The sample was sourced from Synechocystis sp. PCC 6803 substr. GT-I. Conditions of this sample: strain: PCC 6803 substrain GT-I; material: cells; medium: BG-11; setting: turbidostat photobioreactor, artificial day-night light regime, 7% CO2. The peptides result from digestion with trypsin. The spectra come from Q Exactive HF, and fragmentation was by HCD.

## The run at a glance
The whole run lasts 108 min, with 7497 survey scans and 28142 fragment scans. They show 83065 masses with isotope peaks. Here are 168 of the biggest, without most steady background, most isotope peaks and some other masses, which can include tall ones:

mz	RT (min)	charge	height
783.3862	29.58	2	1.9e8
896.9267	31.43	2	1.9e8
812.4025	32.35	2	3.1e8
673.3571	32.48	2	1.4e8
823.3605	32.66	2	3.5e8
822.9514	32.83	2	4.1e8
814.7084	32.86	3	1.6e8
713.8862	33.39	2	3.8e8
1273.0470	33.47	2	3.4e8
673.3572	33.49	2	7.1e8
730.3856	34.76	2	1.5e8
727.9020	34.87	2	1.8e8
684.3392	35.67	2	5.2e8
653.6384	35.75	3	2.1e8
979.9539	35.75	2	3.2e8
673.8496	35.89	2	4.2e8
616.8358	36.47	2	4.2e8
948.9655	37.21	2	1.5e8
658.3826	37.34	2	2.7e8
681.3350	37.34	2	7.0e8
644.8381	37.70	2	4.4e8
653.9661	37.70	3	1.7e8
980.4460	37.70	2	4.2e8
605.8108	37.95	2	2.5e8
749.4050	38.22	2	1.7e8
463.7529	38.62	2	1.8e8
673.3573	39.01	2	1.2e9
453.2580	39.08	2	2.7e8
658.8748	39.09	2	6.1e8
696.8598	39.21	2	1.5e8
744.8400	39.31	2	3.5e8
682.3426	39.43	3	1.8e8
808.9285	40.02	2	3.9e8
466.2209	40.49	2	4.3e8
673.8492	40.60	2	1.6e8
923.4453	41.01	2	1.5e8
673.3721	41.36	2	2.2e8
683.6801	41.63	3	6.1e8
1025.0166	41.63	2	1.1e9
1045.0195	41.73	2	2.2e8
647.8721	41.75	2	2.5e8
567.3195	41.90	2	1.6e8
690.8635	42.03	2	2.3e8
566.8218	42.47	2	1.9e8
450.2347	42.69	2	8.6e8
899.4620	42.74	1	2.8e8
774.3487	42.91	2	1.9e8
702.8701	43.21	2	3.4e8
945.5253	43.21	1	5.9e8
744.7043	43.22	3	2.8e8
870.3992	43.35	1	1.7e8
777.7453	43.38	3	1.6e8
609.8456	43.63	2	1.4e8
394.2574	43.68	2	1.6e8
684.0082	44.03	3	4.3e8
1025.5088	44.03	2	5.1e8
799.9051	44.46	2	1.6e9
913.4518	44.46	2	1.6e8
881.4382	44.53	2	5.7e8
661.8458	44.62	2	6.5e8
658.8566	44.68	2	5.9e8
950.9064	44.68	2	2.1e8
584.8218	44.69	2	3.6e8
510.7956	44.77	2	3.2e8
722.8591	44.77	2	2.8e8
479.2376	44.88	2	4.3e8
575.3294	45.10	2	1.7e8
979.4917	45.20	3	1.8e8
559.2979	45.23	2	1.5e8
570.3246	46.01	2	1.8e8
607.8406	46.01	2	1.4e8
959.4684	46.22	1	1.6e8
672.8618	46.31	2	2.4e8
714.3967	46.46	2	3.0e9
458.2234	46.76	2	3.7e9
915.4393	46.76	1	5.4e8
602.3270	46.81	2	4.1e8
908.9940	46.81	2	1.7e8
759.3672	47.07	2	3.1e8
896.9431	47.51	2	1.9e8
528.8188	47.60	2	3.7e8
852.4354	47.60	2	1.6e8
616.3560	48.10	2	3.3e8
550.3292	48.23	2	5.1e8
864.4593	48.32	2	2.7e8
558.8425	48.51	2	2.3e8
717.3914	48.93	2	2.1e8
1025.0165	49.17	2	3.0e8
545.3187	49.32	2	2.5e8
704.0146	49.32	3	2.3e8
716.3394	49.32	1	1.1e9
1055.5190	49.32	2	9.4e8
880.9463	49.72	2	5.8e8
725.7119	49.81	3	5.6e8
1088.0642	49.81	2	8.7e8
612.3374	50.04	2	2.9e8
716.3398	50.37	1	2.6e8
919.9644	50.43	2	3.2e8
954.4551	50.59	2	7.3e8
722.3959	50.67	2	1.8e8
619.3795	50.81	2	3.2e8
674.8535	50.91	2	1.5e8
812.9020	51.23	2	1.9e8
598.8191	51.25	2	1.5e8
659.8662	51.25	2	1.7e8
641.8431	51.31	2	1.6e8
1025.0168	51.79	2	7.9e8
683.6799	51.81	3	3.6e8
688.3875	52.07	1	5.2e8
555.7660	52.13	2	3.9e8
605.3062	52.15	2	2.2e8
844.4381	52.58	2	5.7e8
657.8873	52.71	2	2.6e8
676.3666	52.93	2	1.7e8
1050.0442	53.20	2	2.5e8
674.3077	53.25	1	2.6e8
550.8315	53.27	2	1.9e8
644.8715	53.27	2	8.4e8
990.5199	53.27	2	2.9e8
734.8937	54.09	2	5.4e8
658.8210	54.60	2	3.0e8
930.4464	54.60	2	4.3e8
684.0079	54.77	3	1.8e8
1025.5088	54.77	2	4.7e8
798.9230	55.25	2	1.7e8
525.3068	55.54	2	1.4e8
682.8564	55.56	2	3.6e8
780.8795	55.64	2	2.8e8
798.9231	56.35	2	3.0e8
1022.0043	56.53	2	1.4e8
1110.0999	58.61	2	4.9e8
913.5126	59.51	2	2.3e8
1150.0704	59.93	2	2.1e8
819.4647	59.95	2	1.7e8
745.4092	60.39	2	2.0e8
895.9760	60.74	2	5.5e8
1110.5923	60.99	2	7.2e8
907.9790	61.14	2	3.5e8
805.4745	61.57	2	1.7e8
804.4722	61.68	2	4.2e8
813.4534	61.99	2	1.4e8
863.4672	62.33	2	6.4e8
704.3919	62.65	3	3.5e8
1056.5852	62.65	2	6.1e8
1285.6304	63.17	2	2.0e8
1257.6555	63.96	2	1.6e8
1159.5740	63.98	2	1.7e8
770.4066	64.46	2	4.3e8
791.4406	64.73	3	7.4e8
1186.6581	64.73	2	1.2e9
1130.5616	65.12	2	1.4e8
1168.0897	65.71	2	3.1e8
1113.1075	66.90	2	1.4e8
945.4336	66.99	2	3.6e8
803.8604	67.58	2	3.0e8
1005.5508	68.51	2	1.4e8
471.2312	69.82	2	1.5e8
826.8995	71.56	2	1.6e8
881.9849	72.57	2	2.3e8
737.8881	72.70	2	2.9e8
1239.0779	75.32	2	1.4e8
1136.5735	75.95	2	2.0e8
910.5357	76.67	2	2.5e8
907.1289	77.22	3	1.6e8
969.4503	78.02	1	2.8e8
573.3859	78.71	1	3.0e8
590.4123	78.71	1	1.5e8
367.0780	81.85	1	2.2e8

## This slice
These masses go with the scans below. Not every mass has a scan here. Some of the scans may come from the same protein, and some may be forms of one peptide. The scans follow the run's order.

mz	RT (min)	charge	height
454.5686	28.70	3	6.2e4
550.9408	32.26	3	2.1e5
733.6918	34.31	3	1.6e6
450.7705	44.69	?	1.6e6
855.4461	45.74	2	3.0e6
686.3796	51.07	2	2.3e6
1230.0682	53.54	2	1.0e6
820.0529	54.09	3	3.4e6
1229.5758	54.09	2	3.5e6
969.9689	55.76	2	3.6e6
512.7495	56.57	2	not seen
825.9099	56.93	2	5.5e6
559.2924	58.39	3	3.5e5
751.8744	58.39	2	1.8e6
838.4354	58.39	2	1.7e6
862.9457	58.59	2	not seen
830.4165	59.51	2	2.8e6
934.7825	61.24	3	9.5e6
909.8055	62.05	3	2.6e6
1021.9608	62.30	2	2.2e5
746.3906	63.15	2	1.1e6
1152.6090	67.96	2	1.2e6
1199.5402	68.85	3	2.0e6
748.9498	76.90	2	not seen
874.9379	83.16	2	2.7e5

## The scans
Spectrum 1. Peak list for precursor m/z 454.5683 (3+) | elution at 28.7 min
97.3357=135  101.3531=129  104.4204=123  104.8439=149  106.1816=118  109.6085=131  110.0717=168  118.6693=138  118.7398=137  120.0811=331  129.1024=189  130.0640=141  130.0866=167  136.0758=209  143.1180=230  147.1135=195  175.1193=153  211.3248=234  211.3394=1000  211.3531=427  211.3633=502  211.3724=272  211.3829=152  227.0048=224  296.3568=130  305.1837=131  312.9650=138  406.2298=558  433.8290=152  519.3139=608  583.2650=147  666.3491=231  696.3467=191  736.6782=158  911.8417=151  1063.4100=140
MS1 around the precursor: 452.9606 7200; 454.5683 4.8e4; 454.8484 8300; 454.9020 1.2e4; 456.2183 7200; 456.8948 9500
Putative IDs:
* IGHSVMAM[Oxidation]ITSAK (confidence 90%)
From: Sll1130 protein (sll1130, P73488)
What each peak is: H immonium = 110.0717, y1-H2O = 129.1024, y1-NH3 = 130.0866, a2 = 143.1180, y1 = 147.1135, y3 = 305.1837, y4 = 406.2298, y5 = 519.3139, y6 = 666.3491, b7 = 696.3467

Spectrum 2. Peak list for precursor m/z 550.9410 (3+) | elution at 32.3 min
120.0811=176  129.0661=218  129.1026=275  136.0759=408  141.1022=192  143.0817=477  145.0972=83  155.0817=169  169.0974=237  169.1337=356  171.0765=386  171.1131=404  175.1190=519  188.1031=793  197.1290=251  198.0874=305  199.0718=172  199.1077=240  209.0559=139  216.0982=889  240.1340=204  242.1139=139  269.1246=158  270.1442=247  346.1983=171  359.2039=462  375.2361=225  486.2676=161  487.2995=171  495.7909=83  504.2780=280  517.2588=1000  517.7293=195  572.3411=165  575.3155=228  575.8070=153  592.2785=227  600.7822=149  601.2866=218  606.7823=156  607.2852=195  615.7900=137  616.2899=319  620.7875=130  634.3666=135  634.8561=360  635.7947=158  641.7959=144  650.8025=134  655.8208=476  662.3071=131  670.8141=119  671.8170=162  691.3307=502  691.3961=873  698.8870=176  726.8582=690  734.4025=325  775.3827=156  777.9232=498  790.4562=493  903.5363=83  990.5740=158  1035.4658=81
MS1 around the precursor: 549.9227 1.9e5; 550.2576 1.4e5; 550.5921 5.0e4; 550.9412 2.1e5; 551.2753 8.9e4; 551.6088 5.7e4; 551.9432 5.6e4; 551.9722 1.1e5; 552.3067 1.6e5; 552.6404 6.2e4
Putative IDs:
* TPAAC[Carbamidomethyl]C[Carbamidomethyl]SLVGFKPSR (confidence 99%)
From: Putative amidase (sll0828, Q55424)
What each peak is: F immonium = 120.0811, a2 = 171.1131, y1 = 175.1190, b2 = 199.1077, PAA internal = 240.1340, b3 = 270.1442, y6^2+ = 346.1983, y3 = 359.2039, y4 = 487.2995, y9^2+ = 495.7909, y14^3+ = 517.2588, y10^2+ = 575.8070, y5 = 634.3666, y11^2+ = 655.8208, y13^2+ = 726.8582, y14^2+ = 775.3827, y7 = 790.4562, y8 = 903.5363, y9 = 990.5740

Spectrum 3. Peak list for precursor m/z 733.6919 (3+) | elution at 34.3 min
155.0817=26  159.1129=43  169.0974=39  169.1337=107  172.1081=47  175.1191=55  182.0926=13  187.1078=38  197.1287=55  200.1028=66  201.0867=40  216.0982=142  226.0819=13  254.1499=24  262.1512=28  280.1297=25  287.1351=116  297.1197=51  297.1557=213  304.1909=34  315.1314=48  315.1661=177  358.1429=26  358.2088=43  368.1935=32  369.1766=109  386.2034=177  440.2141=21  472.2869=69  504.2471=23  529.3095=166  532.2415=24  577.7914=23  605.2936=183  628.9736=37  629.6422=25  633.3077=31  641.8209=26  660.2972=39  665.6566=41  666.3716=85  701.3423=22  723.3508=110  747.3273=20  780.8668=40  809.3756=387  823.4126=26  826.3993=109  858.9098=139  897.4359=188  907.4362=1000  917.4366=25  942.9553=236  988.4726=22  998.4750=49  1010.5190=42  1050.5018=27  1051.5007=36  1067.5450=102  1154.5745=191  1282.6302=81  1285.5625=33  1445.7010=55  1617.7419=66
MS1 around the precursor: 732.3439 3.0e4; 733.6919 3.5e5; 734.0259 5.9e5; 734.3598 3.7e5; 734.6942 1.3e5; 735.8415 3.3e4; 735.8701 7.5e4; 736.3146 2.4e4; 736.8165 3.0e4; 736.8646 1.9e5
Putative IDs:
* VSQAPVGDYQSGIAC[Carbamidomethyl]HGPLSR (confidence 99%)
From: Putative amidase (sll0828, Q55424)
What each peak is: GP internal = 155.0817, a2 = 159.1129, b2-H2O = 169.0974, PV-CO internal = 169.1337, QA-CO internal = 172.1081, y1 = 175.1191, b2 = 187.1078, PV internal = 197.1287, QA internal = 200.1028, SQ internal = 216.0982, PVG internal = 254.1499, y2 = 262.1512, SQA internal = 287.1351, b3-H2O = 297.1557, b3 = 315.1661, y3-NH3 = 358.2088, b4-H2O = 368.1935, b4-NH3 = 369.1766, b4 = 386.2034, y8-H2O^2+ = 440.2141, y4 = 472.2869, y5 = 529.3095, PVGDY internal = 532.2415, y11^2+ = 577.7914, y18^3+ = 628.9736, y12-NH3^2+ = 633.3077, y12^2+ = 641.8209, PVGDYQ internal = 660.2972, y6 = 666.3716, y13^2+ = 723.3508, y14^2+ = 780.8668, y15^2+ = 809.3756, y7 = 826.3993, y16^2+ = 858.9098, y8 = 897.4359, y17^2+ = 907.4362, b9 = 917.4366, y18^2+ = 942.9553, y19-NH3^2+ = 998.4750, y9 = 1010.5190, y20^2+ = 1050.5018, y10 = 1067.5450, y11 = 1154.5745, y12 = 1282.6302, y13 = 1445.7010, y15 = 1617.7419

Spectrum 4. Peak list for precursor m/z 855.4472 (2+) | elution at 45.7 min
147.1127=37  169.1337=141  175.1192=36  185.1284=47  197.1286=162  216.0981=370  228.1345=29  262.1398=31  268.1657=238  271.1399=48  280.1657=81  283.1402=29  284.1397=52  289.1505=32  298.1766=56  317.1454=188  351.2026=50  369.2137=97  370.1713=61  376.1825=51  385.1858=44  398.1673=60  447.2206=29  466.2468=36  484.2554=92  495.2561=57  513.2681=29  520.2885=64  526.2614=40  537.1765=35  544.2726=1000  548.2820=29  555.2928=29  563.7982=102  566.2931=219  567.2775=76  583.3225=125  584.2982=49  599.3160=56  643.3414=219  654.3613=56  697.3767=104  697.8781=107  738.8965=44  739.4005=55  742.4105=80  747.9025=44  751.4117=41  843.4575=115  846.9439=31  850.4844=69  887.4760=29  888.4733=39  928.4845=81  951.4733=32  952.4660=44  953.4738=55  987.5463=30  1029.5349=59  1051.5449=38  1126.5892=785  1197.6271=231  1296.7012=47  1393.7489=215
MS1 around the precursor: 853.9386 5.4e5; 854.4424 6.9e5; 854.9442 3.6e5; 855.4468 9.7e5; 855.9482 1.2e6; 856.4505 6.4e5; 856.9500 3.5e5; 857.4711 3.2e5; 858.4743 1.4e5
Putative IDs:
* TNTPVAPWTVVPANDK (confidence 99%)
From: Slr1363 protein (slr1363, P73537)
What each peak is: y1 = 147.1127, PV-CO internal = 169.1337, PV internal = 197.1286, b2 = 216.0981, y2 = 262.1398, PVA internal = 268.1657, TPV-H2O internal = 280.1657, PAN internal = 283.1402, PW internal = 284.1397, a3 = 289.1505, TPV internal = 298.1766, b3 = 317.1454, TPVA internal = 369.2137, y3 = 376.1825, PWT internal = 385.1858, PAND internal = 398.1673, y4 = 447.2206, PWTV internal = 484.2554, b5-H2O = 495.2561, b5 = 513.2681, y5-H2O = 526.2614, y5 = 544.2726, y10^2+ = 563.7982, b6-H2O = 566.2931, b6-NH3 = 567.2775, PWTVV internal = 583.3225, b6 = 584.2982, y11^2+ = 599.3160, y6 = 643.3414, y13^2+ = 697.3767, y13^2+ isotope = 697.8781, y14-H2O^2+ = 738.8965, y14-H2O^2+ isotope = 739.4005, y7 = 742.4105, y14^2+ = 747.9025, y8 = 843.4575, y9 = 1029.5349, y10 = 1126.5892, y11 = 1197.6271, y12 = 1296.7012, y13 = 1393.7489

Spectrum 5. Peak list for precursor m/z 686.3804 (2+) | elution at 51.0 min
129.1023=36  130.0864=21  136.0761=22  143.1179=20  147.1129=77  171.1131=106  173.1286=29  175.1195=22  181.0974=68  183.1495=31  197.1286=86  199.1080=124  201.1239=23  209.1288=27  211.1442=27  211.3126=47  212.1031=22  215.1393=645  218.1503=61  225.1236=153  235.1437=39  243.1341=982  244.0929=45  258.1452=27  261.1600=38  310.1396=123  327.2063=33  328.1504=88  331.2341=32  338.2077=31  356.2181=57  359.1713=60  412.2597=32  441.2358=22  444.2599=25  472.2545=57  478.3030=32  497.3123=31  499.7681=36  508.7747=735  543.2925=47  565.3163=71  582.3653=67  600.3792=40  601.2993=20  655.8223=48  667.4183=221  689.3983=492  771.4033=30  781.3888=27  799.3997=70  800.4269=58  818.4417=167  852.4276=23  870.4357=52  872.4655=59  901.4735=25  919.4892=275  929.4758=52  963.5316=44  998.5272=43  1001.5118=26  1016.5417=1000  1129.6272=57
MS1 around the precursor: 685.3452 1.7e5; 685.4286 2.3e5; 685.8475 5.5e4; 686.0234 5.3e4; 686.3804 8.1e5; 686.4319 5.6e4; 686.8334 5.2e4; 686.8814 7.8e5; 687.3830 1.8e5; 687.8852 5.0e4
Putative IDs:
* ELLPTEPNFLAK (confidence 99%)
From: Slr1363 protein (slr1363, P73537)
What each peak is: y1-H2O = 129.1023, y1-NH3 = 130.0864, y1 = 147.1129, PT-CO internal = 171.1131, PT-H2O internal = 181.0974, LP-CO internal = 183.1495, PT internal = 199.1080, y2-NH3 = 201.1239, LP internal = 211.1442, PN internal = 212.1031, a2 = 215.1393, y2 = 218.1503, b2-H2O = 225.1236, b2 = 243.1341, FL internal = 261.1600, PTE-H2O internal = 310.1396, PTE internal = 328.1504, y3 = 331.2341, b3-H2O = 338.2077, b3 = 356.2181, PNF internal = 359.1713, LPTE internal = 441.2358, PNFL internal = 472.2545, y4 = 478.3030, y9-H2O^2+ = 499.7681, y9^2+ = 508.7747, PNFLA internal = 543.2925, y10^2+ = 565.3163, y6 = 689.3983, y7-H2O = 800.4269, y7 = 818.4417, y8-H2O = 901.4735, y8 = 919.4892, y9-H2O = 998.5272, y9 = 1016.5417, y10 = 1129.6272

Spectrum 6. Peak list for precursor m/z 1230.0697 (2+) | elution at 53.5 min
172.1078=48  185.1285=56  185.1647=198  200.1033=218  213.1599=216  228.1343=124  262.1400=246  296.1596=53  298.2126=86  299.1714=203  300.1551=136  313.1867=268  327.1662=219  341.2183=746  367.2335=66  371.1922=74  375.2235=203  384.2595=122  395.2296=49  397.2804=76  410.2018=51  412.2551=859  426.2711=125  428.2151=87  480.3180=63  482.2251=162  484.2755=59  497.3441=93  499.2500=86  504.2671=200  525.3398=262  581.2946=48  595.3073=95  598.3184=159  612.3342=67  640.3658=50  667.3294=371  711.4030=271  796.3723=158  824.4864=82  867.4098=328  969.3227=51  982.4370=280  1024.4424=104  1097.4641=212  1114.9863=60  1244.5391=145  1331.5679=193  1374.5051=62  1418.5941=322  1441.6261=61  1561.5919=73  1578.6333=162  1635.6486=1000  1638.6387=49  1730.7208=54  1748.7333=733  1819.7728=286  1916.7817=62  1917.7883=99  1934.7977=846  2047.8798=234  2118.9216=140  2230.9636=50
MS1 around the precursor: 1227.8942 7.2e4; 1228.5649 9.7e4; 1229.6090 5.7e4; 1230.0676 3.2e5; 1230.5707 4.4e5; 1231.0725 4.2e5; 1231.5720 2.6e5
Putative IDs:
* IVQALN[Deamidated]ALGC[Carbamidomethyl]SSFDDAEYEIDK (confidence 99%)
From: Ssr1853 protein (ssr1853, P72639)
What each peak is: QA-CO internal = 172.1078, AL internal = 185.1285, a2 = 185.1647, QA internal = 200.1033, b2 = 213.1599, VQ internal = 228.1343, y2 = 262.1400, VQA internal = 299.1714, ALN[Deamidated] internal = 300.1551, QAL internal = 313.1867, b3 = 341.2183, ALN[Deamidated]A internal = 371.1922, y3 = 375.2235, a4 = 384.2595, b4-NH3 = 395.2296, b4 = 412.2551, QALN[Deamidated] internal = 428.2151, a5 = 497.3441, y4 = 504.2671, b5 = 525.3398, b6 = 640.3658, y5 = 667.3294, b7 = 711.4030, y6 = 796.3723, b8 = 824.4864, y7 = 867.4098, y8 = 982.4370, y18^2+ = 1024.4424, y9 = 1097.4641, y20-H2O^2+ = 1114.9863, y10 = 1244.5391, y11 = 1331.5679, y12 = 1418.5941, y13-NH3 = 1561.5919, y13 = 1578.6333, y14 = 1635.6486, y15-H2O = 1730.7208, y15 = 1748.7333, y16 = 1819.7728, y17-H2O = 1916.7817, y17-H2O isotope = 1917.7883, y17 = 1934.7977, y18 = 2047.8798, y19 = 2118.9216

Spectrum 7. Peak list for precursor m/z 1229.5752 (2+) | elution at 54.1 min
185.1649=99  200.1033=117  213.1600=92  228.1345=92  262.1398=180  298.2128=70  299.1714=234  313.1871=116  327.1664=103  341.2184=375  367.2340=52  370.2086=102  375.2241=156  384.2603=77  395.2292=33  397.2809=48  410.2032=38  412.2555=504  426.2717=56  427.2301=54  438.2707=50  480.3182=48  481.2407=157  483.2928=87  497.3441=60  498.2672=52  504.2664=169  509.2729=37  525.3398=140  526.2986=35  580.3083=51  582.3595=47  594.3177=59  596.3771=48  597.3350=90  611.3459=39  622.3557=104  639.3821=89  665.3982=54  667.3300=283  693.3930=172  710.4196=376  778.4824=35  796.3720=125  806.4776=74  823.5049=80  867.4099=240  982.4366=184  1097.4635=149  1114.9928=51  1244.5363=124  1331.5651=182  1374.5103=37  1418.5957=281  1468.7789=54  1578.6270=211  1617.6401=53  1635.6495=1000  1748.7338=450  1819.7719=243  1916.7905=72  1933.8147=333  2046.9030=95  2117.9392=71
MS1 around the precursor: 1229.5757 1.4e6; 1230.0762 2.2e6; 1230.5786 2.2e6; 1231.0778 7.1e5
Against scan 6, this peptide measures about 0.99 Da lighter. The peaks in common include scan 6's y9, y10, y11, y12, y13, y14, y15 and y16. Moved by the same mass: scan 6's b6 to 639.3821, b7 to 710.4196, b8 to 823.5049, y17 to 1933.8147, y18 to 2046.9030.
Putative IDs:
* IVQALNALGC[Carbamidomethyl]SSFDDAEYEIDK (confidence 99%)
From: Ssr1853 protein (ssr1853, P72639)
What each peak is: a2 = 185.1649, QA internal = 200.1033, b2 = 213.1600, VQ internal = 228.1345, y2 = 262.1398, VQA internal = 299.1714, QAL internal = 313.1871, b3 = 341.2184, ALNA internal = 370.2086, y3 = 375.2241, a4 = 384.2603, b4-NH3 = 395.2292, b4 = 412.2555, QALN internal = 427.2301, a5 = 497.3441, y4 = 504.2664, b5 = 525.3398, b6-NH3 = 622.3557, b6 = 639.3821, y5 = 667.3300, b7-NH3 = 693.3930, b7 = 710.4196, y6 = 796.3720, b8-NH3 = 806.4776, b8 = 823.5049, y7 = 867.4099, y8 = 982.4366, y9 = 1097.4635, y20-NH3^2+ = 1114.9928, y10 = 1244.5363, y11 = 1331.5651, y12 = 1418.5957, y13 = 1578.6270, y14-H2O = 1617.6401, y14 = 1635.6495, y15 = 1748.7338, y16 = 1819.7719, y17-NH3 = 1916.7905, y17 = 1933.8147, y18 = 2046.9030, y19 = 2117.9392

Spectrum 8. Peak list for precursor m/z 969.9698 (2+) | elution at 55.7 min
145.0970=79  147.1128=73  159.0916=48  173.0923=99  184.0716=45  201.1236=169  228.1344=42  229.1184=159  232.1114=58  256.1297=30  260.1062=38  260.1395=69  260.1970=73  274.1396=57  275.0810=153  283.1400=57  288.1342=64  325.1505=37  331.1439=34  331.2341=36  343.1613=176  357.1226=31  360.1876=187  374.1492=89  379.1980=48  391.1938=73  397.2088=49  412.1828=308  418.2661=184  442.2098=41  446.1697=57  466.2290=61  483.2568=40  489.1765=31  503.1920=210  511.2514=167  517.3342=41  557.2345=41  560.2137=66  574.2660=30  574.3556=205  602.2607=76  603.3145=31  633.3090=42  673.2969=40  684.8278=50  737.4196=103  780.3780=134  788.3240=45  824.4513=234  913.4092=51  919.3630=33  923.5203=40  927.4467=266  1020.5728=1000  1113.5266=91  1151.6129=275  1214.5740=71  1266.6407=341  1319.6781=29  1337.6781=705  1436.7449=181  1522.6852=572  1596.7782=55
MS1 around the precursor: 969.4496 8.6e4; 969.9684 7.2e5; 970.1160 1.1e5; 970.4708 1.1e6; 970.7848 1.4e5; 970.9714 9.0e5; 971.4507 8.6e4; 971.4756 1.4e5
Putative IDs:
* DLNC[Carbamidomethyl]VADMPVSYGVSALK (confidence 99%)
From: Putative amidase (sll0828, Q55424)
What each peak is: y1 = 147.1128, a2 = 201.1236, LN internal = 228.1344, b2 = 229.1184, C[Carbamidomethyl]V-CO internal = 232.1114, C[Carbamidomethyl]V internal = 260.1062, y2 = 260.1970, NC[Carbamidomethyl] internal = 275.0810, b3-H2O = 325.1505, C[Carbamidomethyl]VA internal = 331.1439, y3 = 331.2341, b3 = 343.1613, NC[Carbamidomethyl]V internal = 374.1492, y4 = 418.2661, C[Carbamidomethyl]VAD internal = 446.1697, b4 = 503.1920, y5 = 517.3342, a5 = 574.2660, y6 = 574.3556, b5 = 602.2607, PVSYGV internal = 603.3145, b6 = 673.2969, y7 = 737.4196, b7 = 788.3240, y8 = 824.4513, b8 = 919.3630, y9 = 923.5203, y10 = 1020.5728, y11 = 1151.6129, y12 = 1266.6407, y13-H2O = 1319.6781, y13 = 1337.6781, y14 = 1436.7449, y15 = 1596.7782

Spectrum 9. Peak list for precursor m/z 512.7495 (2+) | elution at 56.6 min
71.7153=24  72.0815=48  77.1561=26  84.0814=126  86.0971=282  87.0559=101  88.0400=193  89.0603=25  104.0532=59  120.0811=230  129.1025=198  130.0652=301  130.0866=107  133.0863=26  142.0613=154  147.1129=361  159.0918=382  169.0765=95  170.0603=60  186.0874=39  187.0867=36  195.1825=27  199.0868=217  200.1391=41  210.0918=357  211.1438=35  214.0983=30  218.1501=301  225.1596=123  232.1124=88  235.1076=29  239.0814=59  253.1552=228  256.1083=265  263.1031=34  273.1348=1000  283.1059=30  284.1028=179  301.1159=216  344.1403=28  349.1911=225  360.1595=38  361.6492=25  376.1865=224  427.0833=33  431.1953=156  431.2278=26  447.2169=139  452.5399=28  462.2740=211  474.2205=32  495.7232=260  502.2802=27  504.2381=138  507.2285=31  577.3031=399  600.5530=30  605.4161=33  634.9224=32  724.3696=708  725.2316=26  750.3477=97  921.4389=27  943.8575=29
Putative IDs:
* NWFDLMAK (confidence 99%)
From: Poly(3-hydroxyalkanoate) polymerase subunit PhaE (phaE, P73389)
What each peak is: K-NH3 immonium = 84.0814, L/I immonium = 86.0971, a1 = 87.0559, D immonium = 88.0400, M immonium = 104.0532, F immonium = 120.0811, y1-H2O = 129.1025, y1-NH3 = 130.0866, y1 = 147.1129, W immonium = 159.0918, y2-H2O = 200.1391, y2 = 218.1501, FD-CO internal = 235.1076, FD internal = 263.1031, a2 = 273.1348, b2-NH3 = 284.1028, y3 = 349.1911, DLM internal = 360.1595, FDL internal = 376.1865, DLMA internal = 431.1953, y7-NH3^2+ = 447.2169, y4 = 462.2740, precursor-NH3^2+ = 504.2381, FDLM internal = 507.2285, y5 = 577.3031, y6 = 724.3696

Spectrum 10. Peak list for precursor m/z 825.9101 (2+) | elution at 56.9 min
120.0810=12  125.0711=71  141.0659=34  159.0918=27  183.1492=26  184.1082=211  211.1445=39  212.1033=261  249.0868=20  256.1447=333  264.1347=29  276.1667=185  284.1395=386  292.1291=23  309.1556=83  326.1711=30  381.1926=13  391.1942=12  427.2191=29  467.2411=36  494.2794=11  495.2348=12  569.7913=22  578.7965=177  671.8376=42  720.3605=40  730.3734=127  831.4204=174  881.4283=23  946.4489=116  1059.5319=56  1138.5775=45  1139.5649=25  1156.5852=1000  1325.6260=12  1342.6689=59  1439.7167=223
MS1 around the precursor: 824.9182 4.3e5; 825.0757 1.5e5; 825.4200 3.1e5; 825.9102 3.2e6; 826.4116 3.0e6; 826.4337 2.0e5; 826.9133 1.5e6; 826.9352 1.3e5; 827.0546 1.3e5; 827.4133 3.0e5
Putative IDs:
* [Delta:H(2)C(2)]-NAPWPLDTPIEDTR (confidence 85%)
* none of these (confidence 15%)
From: Sll1130 protein (sll1130, P73488)
What each peak is: b1 = 141.0659, W immonium = 159.0918, PL-CO internal = 183.1492, a2 = 184.1082, PL internal = 211.1445, b2 = 212.1033, PW-CO internal = 256.1447, y2 = 276.1667, PW internal = 284.1395, b3-NH3 = 292.1291, b3 = 309.1556, PLD internal = 326.1711, PWP internal = 381.1926, y3 = 391.1942, PLDT internal = 427.2191, a4 = 467.2411, PWPL internal = 494.2794, b4 = 495.2348, y10-H2O^2+ = 569.7913, y10^2+ = 578.7965, y11^2+ = 671.8376, y12^2+ = 720.3605, y6 = 730.3734, y7 = 831.4204, y8 = 946.4489, y9 = 1059.5319, y10-H2O = 1138.5775, y10-NH3 = 1139.5649, y10 = 1156.5852, y11-NH3 = 1325.6260, y11 = 1342.6689, y12 = 1439.7167

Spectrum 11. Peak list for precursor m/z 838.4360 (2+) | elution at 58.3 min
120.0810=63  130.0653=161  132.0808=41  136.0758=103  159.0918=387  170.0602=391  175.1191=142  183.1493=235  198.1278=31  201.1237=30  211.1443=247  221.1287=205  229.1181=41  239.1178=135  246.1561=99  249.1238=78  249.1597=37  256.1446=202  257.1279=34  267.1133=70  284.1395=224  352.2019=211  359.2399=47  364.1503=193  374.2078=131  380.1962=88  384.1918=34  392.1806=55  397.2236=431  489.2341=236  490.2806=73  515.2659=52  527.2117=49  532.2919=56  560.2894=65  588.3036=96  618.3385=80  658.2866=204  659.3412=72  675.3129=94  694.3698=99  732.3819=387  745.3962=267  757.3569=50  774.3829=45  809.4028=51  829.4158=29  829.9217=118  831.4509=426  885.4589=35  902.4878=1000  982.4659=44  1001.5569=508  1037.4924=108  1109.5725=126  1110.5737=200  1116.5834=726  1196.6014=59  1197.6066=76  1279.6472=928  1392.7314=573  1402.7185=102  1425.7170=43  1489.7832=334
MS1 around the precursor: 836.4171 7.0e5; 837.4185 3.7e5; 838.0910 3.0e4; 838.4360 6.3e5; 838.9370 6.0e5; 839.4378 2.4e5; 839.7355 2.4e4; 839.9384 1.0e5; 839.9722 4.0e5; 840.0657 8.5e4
Putative IDs:
* WPLYDVAVNQMIAR (confidence 99%)
From: Slr1363 protein (slr1363, P73537)
What each peak is: Y immonium = 136.0758, W immonium = 159.0918, y1 = 175.1191, PL-CO internal = 183.1493, PL internal = 211.1443, y2 = 246.1561, a2 = 256.1446, b2 = 284.1395, y3 = 359.2399, PLY internal = 374.2078, LYD internal = 392.1806, b3 = 397.2236, PLYD internal = 489.2341, y4 = 490.2806, a4 = 532.2919, b4 = 560.2894, PLYDV internal = 588.3036, y5 = 618.3385, PLYDVA internal = 659.3412, b5 = 675.3129, y6 = 732.3819, y13^2+ = 745.3962, b6 = 774.3829, precursor-NH3^2+ = 829.9217, y7 = 831.4509, y8-NH3 = 885.4589, y8 = 902.4878, y9 = 1001.5569, y10 = 1116.5834, y11 = 1279.6472, y12 = 1392.7314, y13 = 1489.7832

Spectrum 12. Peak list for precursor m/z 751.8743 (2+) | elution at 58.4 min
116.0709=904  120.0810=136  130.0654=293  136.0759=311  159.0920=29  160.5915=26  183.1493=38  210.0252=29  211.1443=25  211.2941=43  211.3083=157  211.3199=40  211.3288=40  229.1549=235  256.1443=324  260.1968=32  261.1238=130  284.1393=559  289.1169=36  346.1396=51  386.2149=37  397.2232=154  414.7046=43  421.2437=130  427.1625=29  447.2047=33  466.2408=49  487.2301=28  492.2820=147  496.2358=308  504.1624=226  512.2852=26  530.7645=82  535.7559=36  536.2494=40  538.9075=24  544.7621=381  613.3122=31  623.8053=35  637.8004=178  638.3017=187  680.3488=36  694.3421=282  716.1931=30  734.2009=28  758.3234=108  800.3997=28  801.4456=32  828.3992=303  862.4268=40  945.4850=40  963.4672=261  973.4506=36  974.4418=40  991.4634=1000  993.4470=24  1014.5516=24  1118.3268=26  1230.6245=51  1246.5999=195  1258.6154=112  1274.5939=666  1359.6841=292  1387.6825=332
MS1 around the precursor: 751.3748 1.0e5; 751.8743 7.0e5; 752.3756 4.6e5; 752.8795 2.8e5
Putative IDs:
* RPPDFSQYPWLP (confidence 99%)
From: 1,4-dihydroxy-2-naphthoyl-CoA synthase (menB, P73495)
What each peak is: y1 = 116.0709, F immonium = 120.0810, Y immonium = 136.0759, W immonium = 159.0920, y2-H2O = 211.1443, y2 = 229.1549, PW-CO internal = 256.1443, YP internal = 261.1238, PW internal = 284.1393, y3-H2O = 397.2232, b7^2+ = 414.7046, YPW internal = 447.2047, b4 = 466.2408, b8-H2O^2+ = 487.2301, b8^2+ = 496.2358, y4 = 512.2852, b9-H2O^2+ = 535.7559, b9-NH3^2+ = 536.2494, b9^2+ = 544.7621, b5 = 613.3122, b10^2+ = 637.8004, b10^2+ isotope = 638.3017, b11^2+ = 694.3421, a7 = 800.3997, b7 = 828.3992, a8 = 963.4672, b8-H2O = 973.4506, b8-NH3 = 974.4418, b8 = 991.4634, a10 = 1246.5999, b10 = 1274.5939, a11 = 1359.6841, b11 = 1387.6825

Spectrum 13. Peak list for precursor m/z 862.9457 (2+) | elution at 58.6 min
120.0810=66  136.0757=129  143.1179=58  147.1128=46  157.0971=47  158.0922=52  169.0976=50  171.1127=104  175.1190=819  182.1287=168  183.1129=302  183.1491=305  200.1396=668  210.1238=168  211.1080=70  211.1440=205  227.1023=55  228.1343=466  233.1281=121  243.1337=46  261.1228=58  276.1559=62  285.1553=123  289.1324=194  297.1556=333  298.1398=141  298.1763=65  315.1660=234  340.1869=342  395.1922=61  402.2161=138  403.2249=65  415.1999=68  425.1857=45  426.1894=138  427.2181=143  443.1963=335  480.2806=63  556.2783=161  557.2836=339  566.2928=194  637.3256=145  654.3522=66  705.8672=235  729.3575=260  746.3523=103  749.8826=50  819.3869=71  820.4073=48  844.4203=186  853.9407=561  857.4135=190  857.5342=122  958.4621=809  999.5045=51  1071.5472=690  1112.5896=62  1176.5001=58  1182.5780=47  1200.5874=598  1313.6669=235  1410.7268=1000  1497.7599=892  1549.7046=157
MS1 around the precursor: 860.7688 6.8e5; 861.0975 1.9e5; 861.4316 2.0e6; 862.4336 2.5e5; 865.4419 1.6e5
Putative IDs:
* QVSPLEITQYYLDR (confidence 99%)
From: Putative amidase (sll0828, Q55424)
What each peak is: Y immonium = 136.0757, y1-NH3 = 158.0922, y1 = 175.1190, PL-CO internal = 183.1491, a2 = 200.1396, b2-H2O = 210.1238, b2-NH3 = 211.1080, PL internal = 211.1440, b2 = 228.1343, LE internal = 243.1337, b3-H2O = 297.1556, b3-NH3 = 298.1398, SPL internal = 298.1763, b3 = 315.1660, PLE internal = 340.1869, b4-NH3 = 395.1922, SPLE internal = 427.2181, y4 = 566.2928, b6-NH3 = 637.3256, b6 = 654.3522, y11^2+ = 705.8672, y5 = 729.3575, precursor-H2O^2+ = 853.9407, y6 = 857.4135, y7 = 958.4621, y8 = 1071.5472, y9-H2O = 1182.5780, y9 = 1200.5874, y10 = 1313.6669, y11 = 1410.7268, y12 = 1497.7599

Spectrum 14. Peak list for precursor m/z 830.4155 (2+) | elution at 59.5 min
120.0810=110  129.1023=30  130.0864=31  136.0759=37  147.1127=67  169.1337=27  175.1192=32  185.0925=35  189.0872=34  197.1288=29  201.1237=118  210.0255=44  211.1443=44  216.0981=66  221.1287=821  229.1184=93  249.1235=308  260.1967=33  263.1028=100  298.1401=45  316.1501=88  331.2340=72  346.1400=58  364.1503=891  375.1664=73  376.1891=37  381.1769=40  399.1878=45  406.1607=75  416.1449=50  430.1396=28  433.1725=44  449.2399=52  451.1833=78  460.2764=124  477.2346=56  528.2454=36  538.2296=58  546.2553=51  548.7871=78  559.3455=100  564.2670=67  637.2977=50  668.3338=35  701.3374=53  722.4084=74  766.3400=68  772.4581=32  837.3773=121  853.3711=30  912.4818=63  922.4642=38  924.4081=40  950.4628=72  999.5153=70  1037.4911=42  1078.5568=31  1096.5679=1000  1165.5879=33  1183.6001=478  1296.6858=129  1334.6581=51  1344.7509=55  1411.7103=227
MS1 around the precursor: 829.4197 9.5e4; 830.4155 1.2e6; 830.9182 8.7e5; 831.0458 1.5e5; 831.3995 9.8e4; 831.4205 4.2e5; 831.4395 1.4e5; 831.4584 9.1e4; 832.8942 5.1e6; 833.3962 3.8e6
Putative IDs: unknown

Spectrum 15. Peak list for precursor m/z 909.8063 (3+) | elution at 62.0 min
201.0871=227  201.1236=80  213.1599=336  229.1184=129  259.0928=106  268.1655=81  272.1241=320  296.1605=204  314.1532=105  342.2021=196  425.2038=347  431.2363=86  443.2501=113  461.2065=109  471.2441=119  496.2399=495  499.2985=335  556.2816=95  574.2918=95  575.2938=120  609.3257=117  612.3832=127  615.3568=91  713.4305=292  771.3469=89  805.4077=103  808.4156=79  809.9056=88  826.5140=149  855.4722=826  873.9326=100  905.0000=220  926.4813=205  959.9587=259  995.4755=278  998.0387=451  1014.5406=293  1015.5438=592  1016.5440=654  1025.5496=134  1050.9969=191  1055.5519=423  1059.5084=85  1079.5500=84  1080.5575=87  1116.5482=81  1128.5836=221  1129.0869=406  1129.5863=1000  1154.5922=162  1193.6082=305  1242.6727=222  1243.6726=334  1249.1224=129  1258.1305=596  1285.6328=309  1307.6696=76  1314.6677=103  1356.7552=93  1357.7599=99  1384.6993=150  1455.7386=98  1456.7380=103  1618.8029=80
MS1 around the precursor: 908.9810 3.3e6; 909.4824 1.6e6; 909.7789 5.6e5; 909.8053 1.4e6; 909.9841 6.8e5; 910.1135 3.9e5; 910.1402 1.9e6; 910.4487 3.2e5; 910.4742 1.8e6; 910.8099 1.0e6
Putative IDs:
* IVEEFDGEVPQRMEELLTLPGVAR (confidence 99%)
From: Endonuclease III (nth, P73715)
What each peak is: b2 = 213.1599, LPG internal = 268.1655, b3 = 342.2021, a4 = 443.2501, b4 = 471.2441, y5 = 499.2985, y6 = 612.3832, y7 = 713.4305, PQRMEE internal = 771.3469, y8 = 826.5140, y15^2+ = 855.4722, y16^2+ = 905.0000, y18^2+ = 998.0387, y19^2+ = 1055.5519, y20^2+ = 1129.0869, y20^2+ isotope = 1129.5863, y21^2+ = 1193.6082, y22-H2O^2+ = 1249.1224, y22^2+ = 1258.1305, y23^2+ = 1307.6696

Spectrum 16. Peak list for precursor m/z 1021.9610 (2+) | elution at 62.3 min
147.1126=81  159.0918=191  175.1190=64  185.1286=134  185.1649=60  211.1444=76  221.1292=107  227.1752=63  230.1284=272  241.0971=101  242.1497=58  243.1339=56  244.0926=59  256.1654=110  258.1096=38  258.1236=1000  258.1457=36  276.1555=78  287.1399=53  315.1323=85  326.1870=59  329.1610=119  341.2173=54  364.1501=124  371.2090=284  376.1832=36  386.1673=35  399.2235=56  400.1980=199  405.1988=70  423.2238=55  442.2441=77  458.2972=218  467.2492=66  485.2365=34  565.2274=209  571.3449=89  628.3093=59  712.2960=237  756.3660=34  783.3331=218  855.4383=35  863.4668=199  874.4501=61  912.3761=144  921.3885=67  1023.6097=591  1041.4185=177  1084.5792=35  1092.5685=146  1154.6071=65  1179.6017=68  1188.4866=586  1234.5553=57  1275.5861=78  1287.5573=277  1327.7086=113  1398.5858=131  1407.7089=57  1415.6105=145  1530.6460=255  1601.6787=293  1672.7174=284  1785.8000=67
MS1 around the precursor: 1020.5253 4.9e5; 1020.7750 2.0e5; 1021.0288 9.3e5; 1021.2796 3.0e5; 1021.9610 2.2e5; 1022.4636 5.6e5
Putative IDs:
* WAIAADQVFEEAFC[Carbamidomethyl]EEK (confidence 99%)
From: Poly(3-hydroxyalkanoate) polymerase subunit PhaE (phaE, P73389)
What each peak is: y1 = 147.1126, W immonium = 159.0918, AI internal = 185.1286, a2 = 230.1284, DQ internal = 244.0926, AIA internal = 256.1654, AAD internal = 258.1096, b2 = 258.1236, y2-H2O = 258.1457, y2 = 276.1555, ADQ internal = 315.1323, b3 = 371.2090, AADQ internal = 386.1673, y3 = 405.1988, b4 = 442.2441, y4 = 565.2274, b6 = 628.3093, y5 = 712.2960, b7 = 756.3660, y6 = 783.3331, b8 = 855.4383, y7 = 912.3761, y8 = 1041.4185, y9 = 1188.4866, y10 = 1287.5573, y11-NH3 = 1398.5858, y11 = 1415.6105, y12 = 1530.6460, y13 = 1601.6787, y14 = 1672.7174, y15 = 1785.8000

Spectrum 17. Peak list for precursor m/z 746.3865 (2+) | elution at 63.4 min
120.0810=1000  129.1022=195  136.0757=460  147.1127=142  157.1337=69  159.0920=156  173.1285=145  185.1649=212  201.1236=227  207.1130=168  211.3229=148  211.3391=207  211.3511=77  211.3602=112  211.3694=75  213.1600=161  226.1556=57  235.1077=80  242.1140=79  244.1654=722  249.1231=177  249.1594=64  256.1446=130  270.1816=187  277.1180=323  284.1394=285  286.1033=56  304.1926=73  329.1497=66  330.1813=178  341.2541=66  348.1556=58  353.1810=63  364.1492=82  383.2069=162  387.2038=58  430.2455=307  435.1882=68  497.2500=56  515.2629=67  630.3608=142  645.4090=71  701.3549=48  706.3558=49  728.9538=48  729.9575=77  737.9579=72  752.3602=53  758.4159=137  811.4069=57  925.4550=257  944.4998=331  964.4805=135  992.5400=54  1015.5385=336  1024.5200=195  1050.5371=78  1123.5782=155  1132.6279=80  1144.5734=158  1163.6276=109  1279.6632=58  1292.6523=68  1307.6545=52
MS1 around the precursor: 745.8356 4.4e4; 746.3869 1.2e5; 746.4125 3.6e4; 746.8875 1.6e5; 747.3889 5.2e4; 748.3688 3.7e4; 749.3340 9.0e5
Putative IDs:
* LSFEAWQSLWPK (confidence 99%)
From: Poly(3-hydroxyalkanoate) polymerase subunit PhaE (phaE, P73389)
What each peak is: F immonium = 120.0810, y1-H2O = 129.1022, y1 = 147.1127, W immonium = 159.0920, a2 = 173.1285, b2 = 201.1236, SF-CO internal = 207.1130, y2-H2O = 226.1556, SF internal = 235.1077, y2 = 244.1654, FE-CO internal = 249.1231, WP-CO internal = 256.1446, FE internal = 277.1180, WP internal = 284.1394, b3-H2O = 330.1813, FEA internal = 348.1556, SFE internal = 364.1492, SLW internal = 387.2038, y3 = 430.2455, SFEA internal = 435.1882, WQSL internal = 515.2629, y5 = 630.3608, y6 = 758.4159, y7 = 944.4998, y8 = 1015.5385, y9 = 1144.5734

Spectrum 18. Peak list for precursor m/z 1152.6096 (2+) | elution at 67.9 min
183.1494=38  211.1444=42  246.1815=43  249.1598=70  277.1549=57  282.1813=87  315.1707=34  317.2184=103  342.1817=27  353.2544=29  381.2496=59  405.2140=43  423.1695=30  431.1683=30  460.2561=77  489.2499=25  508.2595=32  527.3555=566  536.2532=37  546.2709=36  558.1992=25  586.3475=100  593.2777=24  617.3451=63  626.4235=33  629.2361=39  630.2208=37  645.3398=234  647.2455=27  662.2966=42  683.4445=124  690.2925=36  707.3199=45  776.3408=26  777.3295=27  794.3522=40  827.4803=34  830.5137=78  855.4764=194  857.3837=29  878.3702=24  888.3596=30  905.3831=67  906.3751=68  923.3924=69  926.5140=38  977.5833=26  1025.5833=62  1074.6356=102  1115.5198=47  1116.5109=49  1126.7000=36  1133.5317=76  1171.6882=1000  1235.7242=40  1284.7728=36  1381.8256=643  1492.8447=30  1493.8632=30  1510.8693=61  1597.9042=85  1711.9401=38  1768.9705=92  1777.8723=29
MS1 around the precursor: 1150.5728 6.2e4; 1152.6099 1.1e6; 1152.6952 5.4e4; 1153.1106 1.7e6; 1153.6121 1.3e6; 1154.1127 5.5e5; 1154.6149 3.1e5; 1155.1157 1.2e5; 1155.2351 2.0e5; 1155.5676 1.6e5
Putative IDs:
* YLAGMGNSEPLPPFFGVPIAVK (confidence 99%)
From: Putative amidase (sll0828, Q55424)
What each peak is: PL-CO internal = 183.1494, PL internal = 211.1444, y2 = 246.1815, a2 = 249.1598, b2 = 277.1549, PIA internal = 282.1813, y3 = 317.2184, PPF internal = 342.1817, VPIA internal = 381.2496, b4 = 405.2140, PPFF internal = 489.2499, a5 = 508.2595, y5 = 527.3555, b5 = 536.2532, PPFFG internal = 546.2709, y11^2+ = 586.3475, b6 = 593.2777, y6 = 626.4235, PPFFGV internal = 645.3398, y7 = 683.4445, b7-NH3 = 690.2925, b7 = 707.3199, b8-H2O = 776.3408, b8-NH3 = 777.3295, b8 = 794.3522, y8 = 830.5137, b9-H2O = 905.3831, b9-NH3 = 906.3751, b9 = 923.3924, y9 = 977.5833, y10 = 1074.6356, b11-H2O = 1115.5198, b11-NH3 = 1116.5109, b11 = 1133.5317, y11 = 1171.6882, y12 = 1284.7728, y13 = 1381.8256, y14-H2O = 1492.8447, y14 = 1510.8693, y15 = 1597.9042, y16 = 1711.9401, y17 = 1768.9705, b17 = 1777.8723

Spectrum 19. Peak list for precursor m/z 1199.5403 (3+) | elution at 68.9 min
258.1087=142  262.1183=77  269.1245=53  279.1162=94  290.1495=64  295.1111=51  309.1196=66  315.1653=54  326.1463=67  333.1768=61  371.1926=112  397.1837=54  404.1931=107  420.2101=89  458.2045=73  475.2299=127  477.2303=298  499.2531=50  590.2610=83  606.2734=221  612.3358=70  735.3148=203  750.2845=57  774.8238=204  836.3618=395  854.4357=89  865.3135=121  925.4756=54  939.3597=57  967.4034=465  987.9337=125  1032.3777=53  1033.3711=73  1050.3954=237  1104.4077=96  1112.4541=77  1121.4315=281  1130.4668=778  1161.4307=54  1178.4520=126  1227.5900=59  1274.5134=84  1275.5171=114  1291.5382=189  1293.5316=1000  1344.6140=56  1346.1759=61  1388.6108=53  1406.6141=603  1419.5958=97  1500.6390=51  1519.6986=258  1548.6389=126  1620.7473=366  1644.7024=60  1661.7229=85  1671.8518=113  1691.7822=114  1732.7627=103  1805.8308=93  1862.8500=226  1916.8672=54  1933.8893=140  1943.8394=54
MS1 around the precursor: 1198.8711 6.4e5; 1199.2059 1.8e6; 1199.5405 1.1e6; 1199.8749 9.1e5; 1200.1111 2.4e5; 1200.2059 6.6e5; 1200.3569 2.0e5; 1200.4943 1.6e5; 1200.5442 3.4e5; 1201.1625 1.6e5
Putative IDs:
* AAFNADC[Carbamidomethyl]DGQAGLQELAGNATLLYYMTEEGSEGK via the M+2 peak (confidence 99%)
From: 1,4-dihydroxy-2-naphthoyl-CoA synthase (menB, P73495)
What each peak is: QE internal = 258.1087, FN internal = 262.1183, b3 = 290.1495, YM internal = 295.1111, y3-H2O = 315.1653, y3 = 333.1768, LQE internal = 371.1926, b4 = 404.1931, y4 = 420.2101, b5-NH3 = 458.2045, b5 = 475.2299, y5 = 477.2303, b6 = 590.2610, y6 = 606.2734, y7 = 735.3148, b7 = 750.2845, y8 = 836.3618, b8 = 865.3135, y9 = 967.4034, b10-H2O = 1032.3777, b10-NH3 = 1033.3711, b10 = 1050.3954, b11-NH3 = 1104.4077, y10-H2O = 1112.4541, b11 = 1121.4315, y10 = 1130.4668, b12-NH3 = 1161.4307, b12 = 1178.4520, b13-NH3 = 1274.5134, y11-H2O = 1275.5171, b13 = 1291.5382, y11 = 1293.5316, y12-H2O = 1388.6108, y12 = 1406.6141, b14 = 1419.5958, y13 = 1519.6986, b15 = 1548.6389, y14 = 1620.7473, b16-NH3 = 1644.7024, b16 = 1661.7229, y15 = 1691.7822, b17 = 1732.7627, y16 = 1805.8308, y17 = 1862.8500, y18-NH3 = 1916.8672, y18 = 1933.8893

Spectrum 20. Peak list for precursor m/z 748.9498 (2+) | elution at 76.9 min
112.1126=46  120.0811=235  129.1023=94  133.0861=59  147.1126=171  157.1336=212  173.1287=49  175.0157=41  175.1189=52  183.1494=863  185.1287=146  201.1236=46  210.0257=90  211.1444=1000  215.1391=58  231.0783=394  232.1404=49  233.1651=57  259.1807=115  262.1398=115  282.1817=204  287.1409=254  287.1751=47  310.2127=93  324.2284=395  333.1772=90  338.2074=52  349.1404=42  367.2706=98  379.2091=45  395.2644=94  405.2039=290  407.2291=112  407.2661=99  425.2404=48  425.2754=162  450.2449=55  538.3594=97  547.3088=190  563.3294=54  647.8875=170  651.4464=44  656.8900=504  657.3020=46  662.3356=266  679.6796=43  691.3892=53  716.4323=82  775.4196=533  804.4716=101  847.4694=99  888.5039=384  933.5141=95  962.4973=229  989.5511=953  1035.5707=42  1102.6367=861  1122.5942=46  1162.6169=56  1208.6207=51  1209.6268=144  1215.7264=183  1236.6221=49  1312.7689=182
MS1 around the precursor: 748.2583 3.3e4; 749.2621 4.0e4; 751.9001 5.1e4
Putative IDs:
* LAPLLTLLDTLADK (confidence 99%)
From: Auxin-induced protein (slr0545, Q55493)
What each peak is: y1-H2O = 129.1023, y1 = 147.1126, a2 = 157.1336, PL-CO internal = 183.1494, b2 = 185.1287, PL internal = 211.1444, LT internal = 215.1391, y2 = 262.1398, b3 = 282.1817, PLL internal = 324.2284, y3 = 333.1772, a4 = 367.2706, y7-H2O^2+ = 379.2091, b4 = 395.2644, PLLT internal = 425.2754, PLLTL internal = 538.3594, y5 = 547.3088, y12-H2O^2+ = 647.8875, PLLTLL internal = 651.4464, y12^2+ = 656.8900, y6 = 662.3356, y7 = 775.4196, y8 = 888.5039, y9 = 989.5511, y10 = 1102.6367, y11 = 1215.7264, y12 = 1312.7689

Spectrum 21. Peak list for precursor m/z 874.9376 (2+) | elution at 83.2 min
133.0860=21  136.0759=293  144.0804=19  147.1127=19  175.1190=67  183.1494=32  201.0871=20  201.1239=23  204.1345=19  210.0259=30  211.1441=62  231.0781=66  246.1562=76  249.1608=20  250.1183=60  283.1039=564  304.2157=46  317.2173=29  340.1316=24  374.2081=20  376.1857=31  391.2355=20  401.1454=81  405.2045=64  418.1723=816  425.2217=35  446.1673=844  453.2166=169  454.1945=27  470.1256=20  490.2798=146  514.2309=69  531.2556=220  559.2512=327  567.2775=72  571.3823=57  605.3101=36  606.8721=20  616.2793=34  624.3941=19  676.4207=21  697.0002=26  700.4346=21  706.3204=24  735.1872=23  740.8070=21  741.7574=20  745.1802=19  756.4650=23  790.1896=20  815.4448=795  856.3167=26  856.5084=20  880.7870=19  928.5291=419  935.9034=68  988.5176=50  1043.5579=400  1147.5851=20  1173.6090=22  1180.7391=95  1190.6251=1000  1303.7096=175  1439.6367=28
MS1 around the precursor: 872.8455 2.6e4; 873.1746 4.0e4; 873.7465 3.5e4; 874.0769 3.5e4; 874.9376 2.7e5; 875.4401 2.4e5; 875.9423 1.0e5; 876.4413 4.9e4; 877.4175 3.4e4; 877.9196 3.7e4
Putative IDs:
* [Gln->pyro-Glu]-QGNYIFDLPIDMIAR (confidence 99%)
From: Sll1367 protein (sll1367, P74544)
What each peak is: Y immonium = 136.0759, y1 = 175.1190, LP-CO internal = 183.1494, LP internal = 211.1441, y2 = 246.1562, b3 = 283.1039, IFD internal = 376.1857, a4 = 418.1723, b4 = 446.1673, y4 = 490.2798, a5 = 531.2556, b5 = 559.2512, y5 = 605.3101, b6 = 706.3204, y7 = 815.4448, y8 = 928.5291, y9 = 1043.5579, y10 = 1190.6251, y11 = 1303.7096

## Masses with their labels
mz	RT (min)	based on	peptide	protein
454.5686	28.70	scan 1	IGHSVMAM[Oxidation]ITSAK	Sll1130 protein (P73488)
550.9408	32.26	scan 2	TPAAC[Carbamidomethyl]C[Carbamidomethyl]SLVGFKPSR	sll0828
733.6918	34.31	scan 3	VSQAPVGDYQSGIAC[Carbamidomethyl]HGPLSR	sll0828
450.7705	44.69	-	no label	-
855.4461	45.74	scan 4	TNTPVAPWTVVPANDK	Slr1363 protein (P73537)
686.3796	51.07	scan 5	ELLPTEPNFLAK	Slr1363 protein (P73537)
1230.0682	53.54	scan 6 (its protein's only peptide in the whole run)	IVQALN[Deamidated]ALGC[Carbamidomethyl]SSFDDAEYEIDK	Ssr1853 protein (P72639) (rests on one peptide)
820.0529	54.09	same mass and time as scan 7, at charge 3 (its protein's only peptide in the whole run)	IVQALNALGC[Carbamidomethyl]SSFDDAEYEIDK	Ssr1853 protein (P72639) (rests on one peptide)
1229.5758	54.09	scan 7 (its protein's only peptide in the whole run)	IVQALNALGC[Carbamidomethyl]SSFDDAEYEIDK	Ssr1853 protein (P72639) (rests on one peptide)
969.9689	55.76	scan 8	DLNC[Carbamidomethyl]VADMPVSYGVSALK	sll0828
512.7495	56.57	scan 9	NWFDLMAK	phaE
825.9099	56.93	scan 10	[Delta:H(2)C(2)]-NAPWPLDTPIEDTR	Sll1130 protein (P73488)
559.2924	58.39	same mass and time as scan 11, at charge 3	WPLYDVAVNQMIAR	Slr1363 protein (P73537)
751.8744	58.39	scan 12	RPPDFSQYPWLP	menB
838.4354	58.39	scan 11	WPLYDVAVNQMIAR	Slr1363 protein (P73537)
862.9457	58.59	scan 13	QVSPLEITQYYLDR	sll0828
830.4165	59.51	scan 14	no label	-
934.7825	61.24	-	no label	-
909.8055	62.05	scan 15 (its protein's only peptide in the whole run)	IVEEFDGEVPQRMEELLTLPGVAR	nth (rests on one peptide)
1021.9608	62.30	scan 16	WAIAADQVFEEAFC[Carbamidomethyl]EEK	phaE
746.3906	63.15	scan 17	LSFEAWQSLWPK	phaE
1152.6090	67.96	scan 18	YLAGMGNSEPLPPFFGVPIAVK	sll0828
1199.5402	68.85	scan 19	AAFNADC[Carbamidomethyl]DGQAGLQELAGNATLLYYMTEEGSEGK via the M+2 peak	menB
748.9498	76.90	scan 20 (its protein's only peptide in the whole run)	LAPLLTLLDTLADK	Auxin-induced protein (Q55493) (rests on one peptide)
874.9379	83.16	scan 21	[Gln->pyro-Glu]-QGNYIFDLPIDMIAR	Sll1367 protein (P74544)

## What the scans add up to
- Scans 1 and 10: 2 peptides of Sll1130 protein (sll1130, P73488). These scans cover residues 41-67 of its 115 residues.
- Scans 2, 3, 8, 13 and 18: 5 peptides of Putative amidase (sll0828, Q55424). These scans cover residues 58-71, 100-139, 223-237 and 240-260 of its 506 residues.
- Scans 4, 5 and 11: 3 peptides of Slr1363 protein (slr1363, P73537). These scans cover residues 253-264 and 446-475 of its 500 residues.
- Scans 9, 16 and 17: 3 peptides of Poly(3-hydroxyalkanoate) polymerase subunit PhaE (phaE, P73389). These scans cover residues 29-36, 70-81 and 247-263 of its 330 residues.
- Scans 12 and 19: 2 peptides of 1,4-dihydroxy-2-naphthoyl-CoA synthase (menB, P73495). These scans cover residues 224-257 and 264-275 of its 275 residues.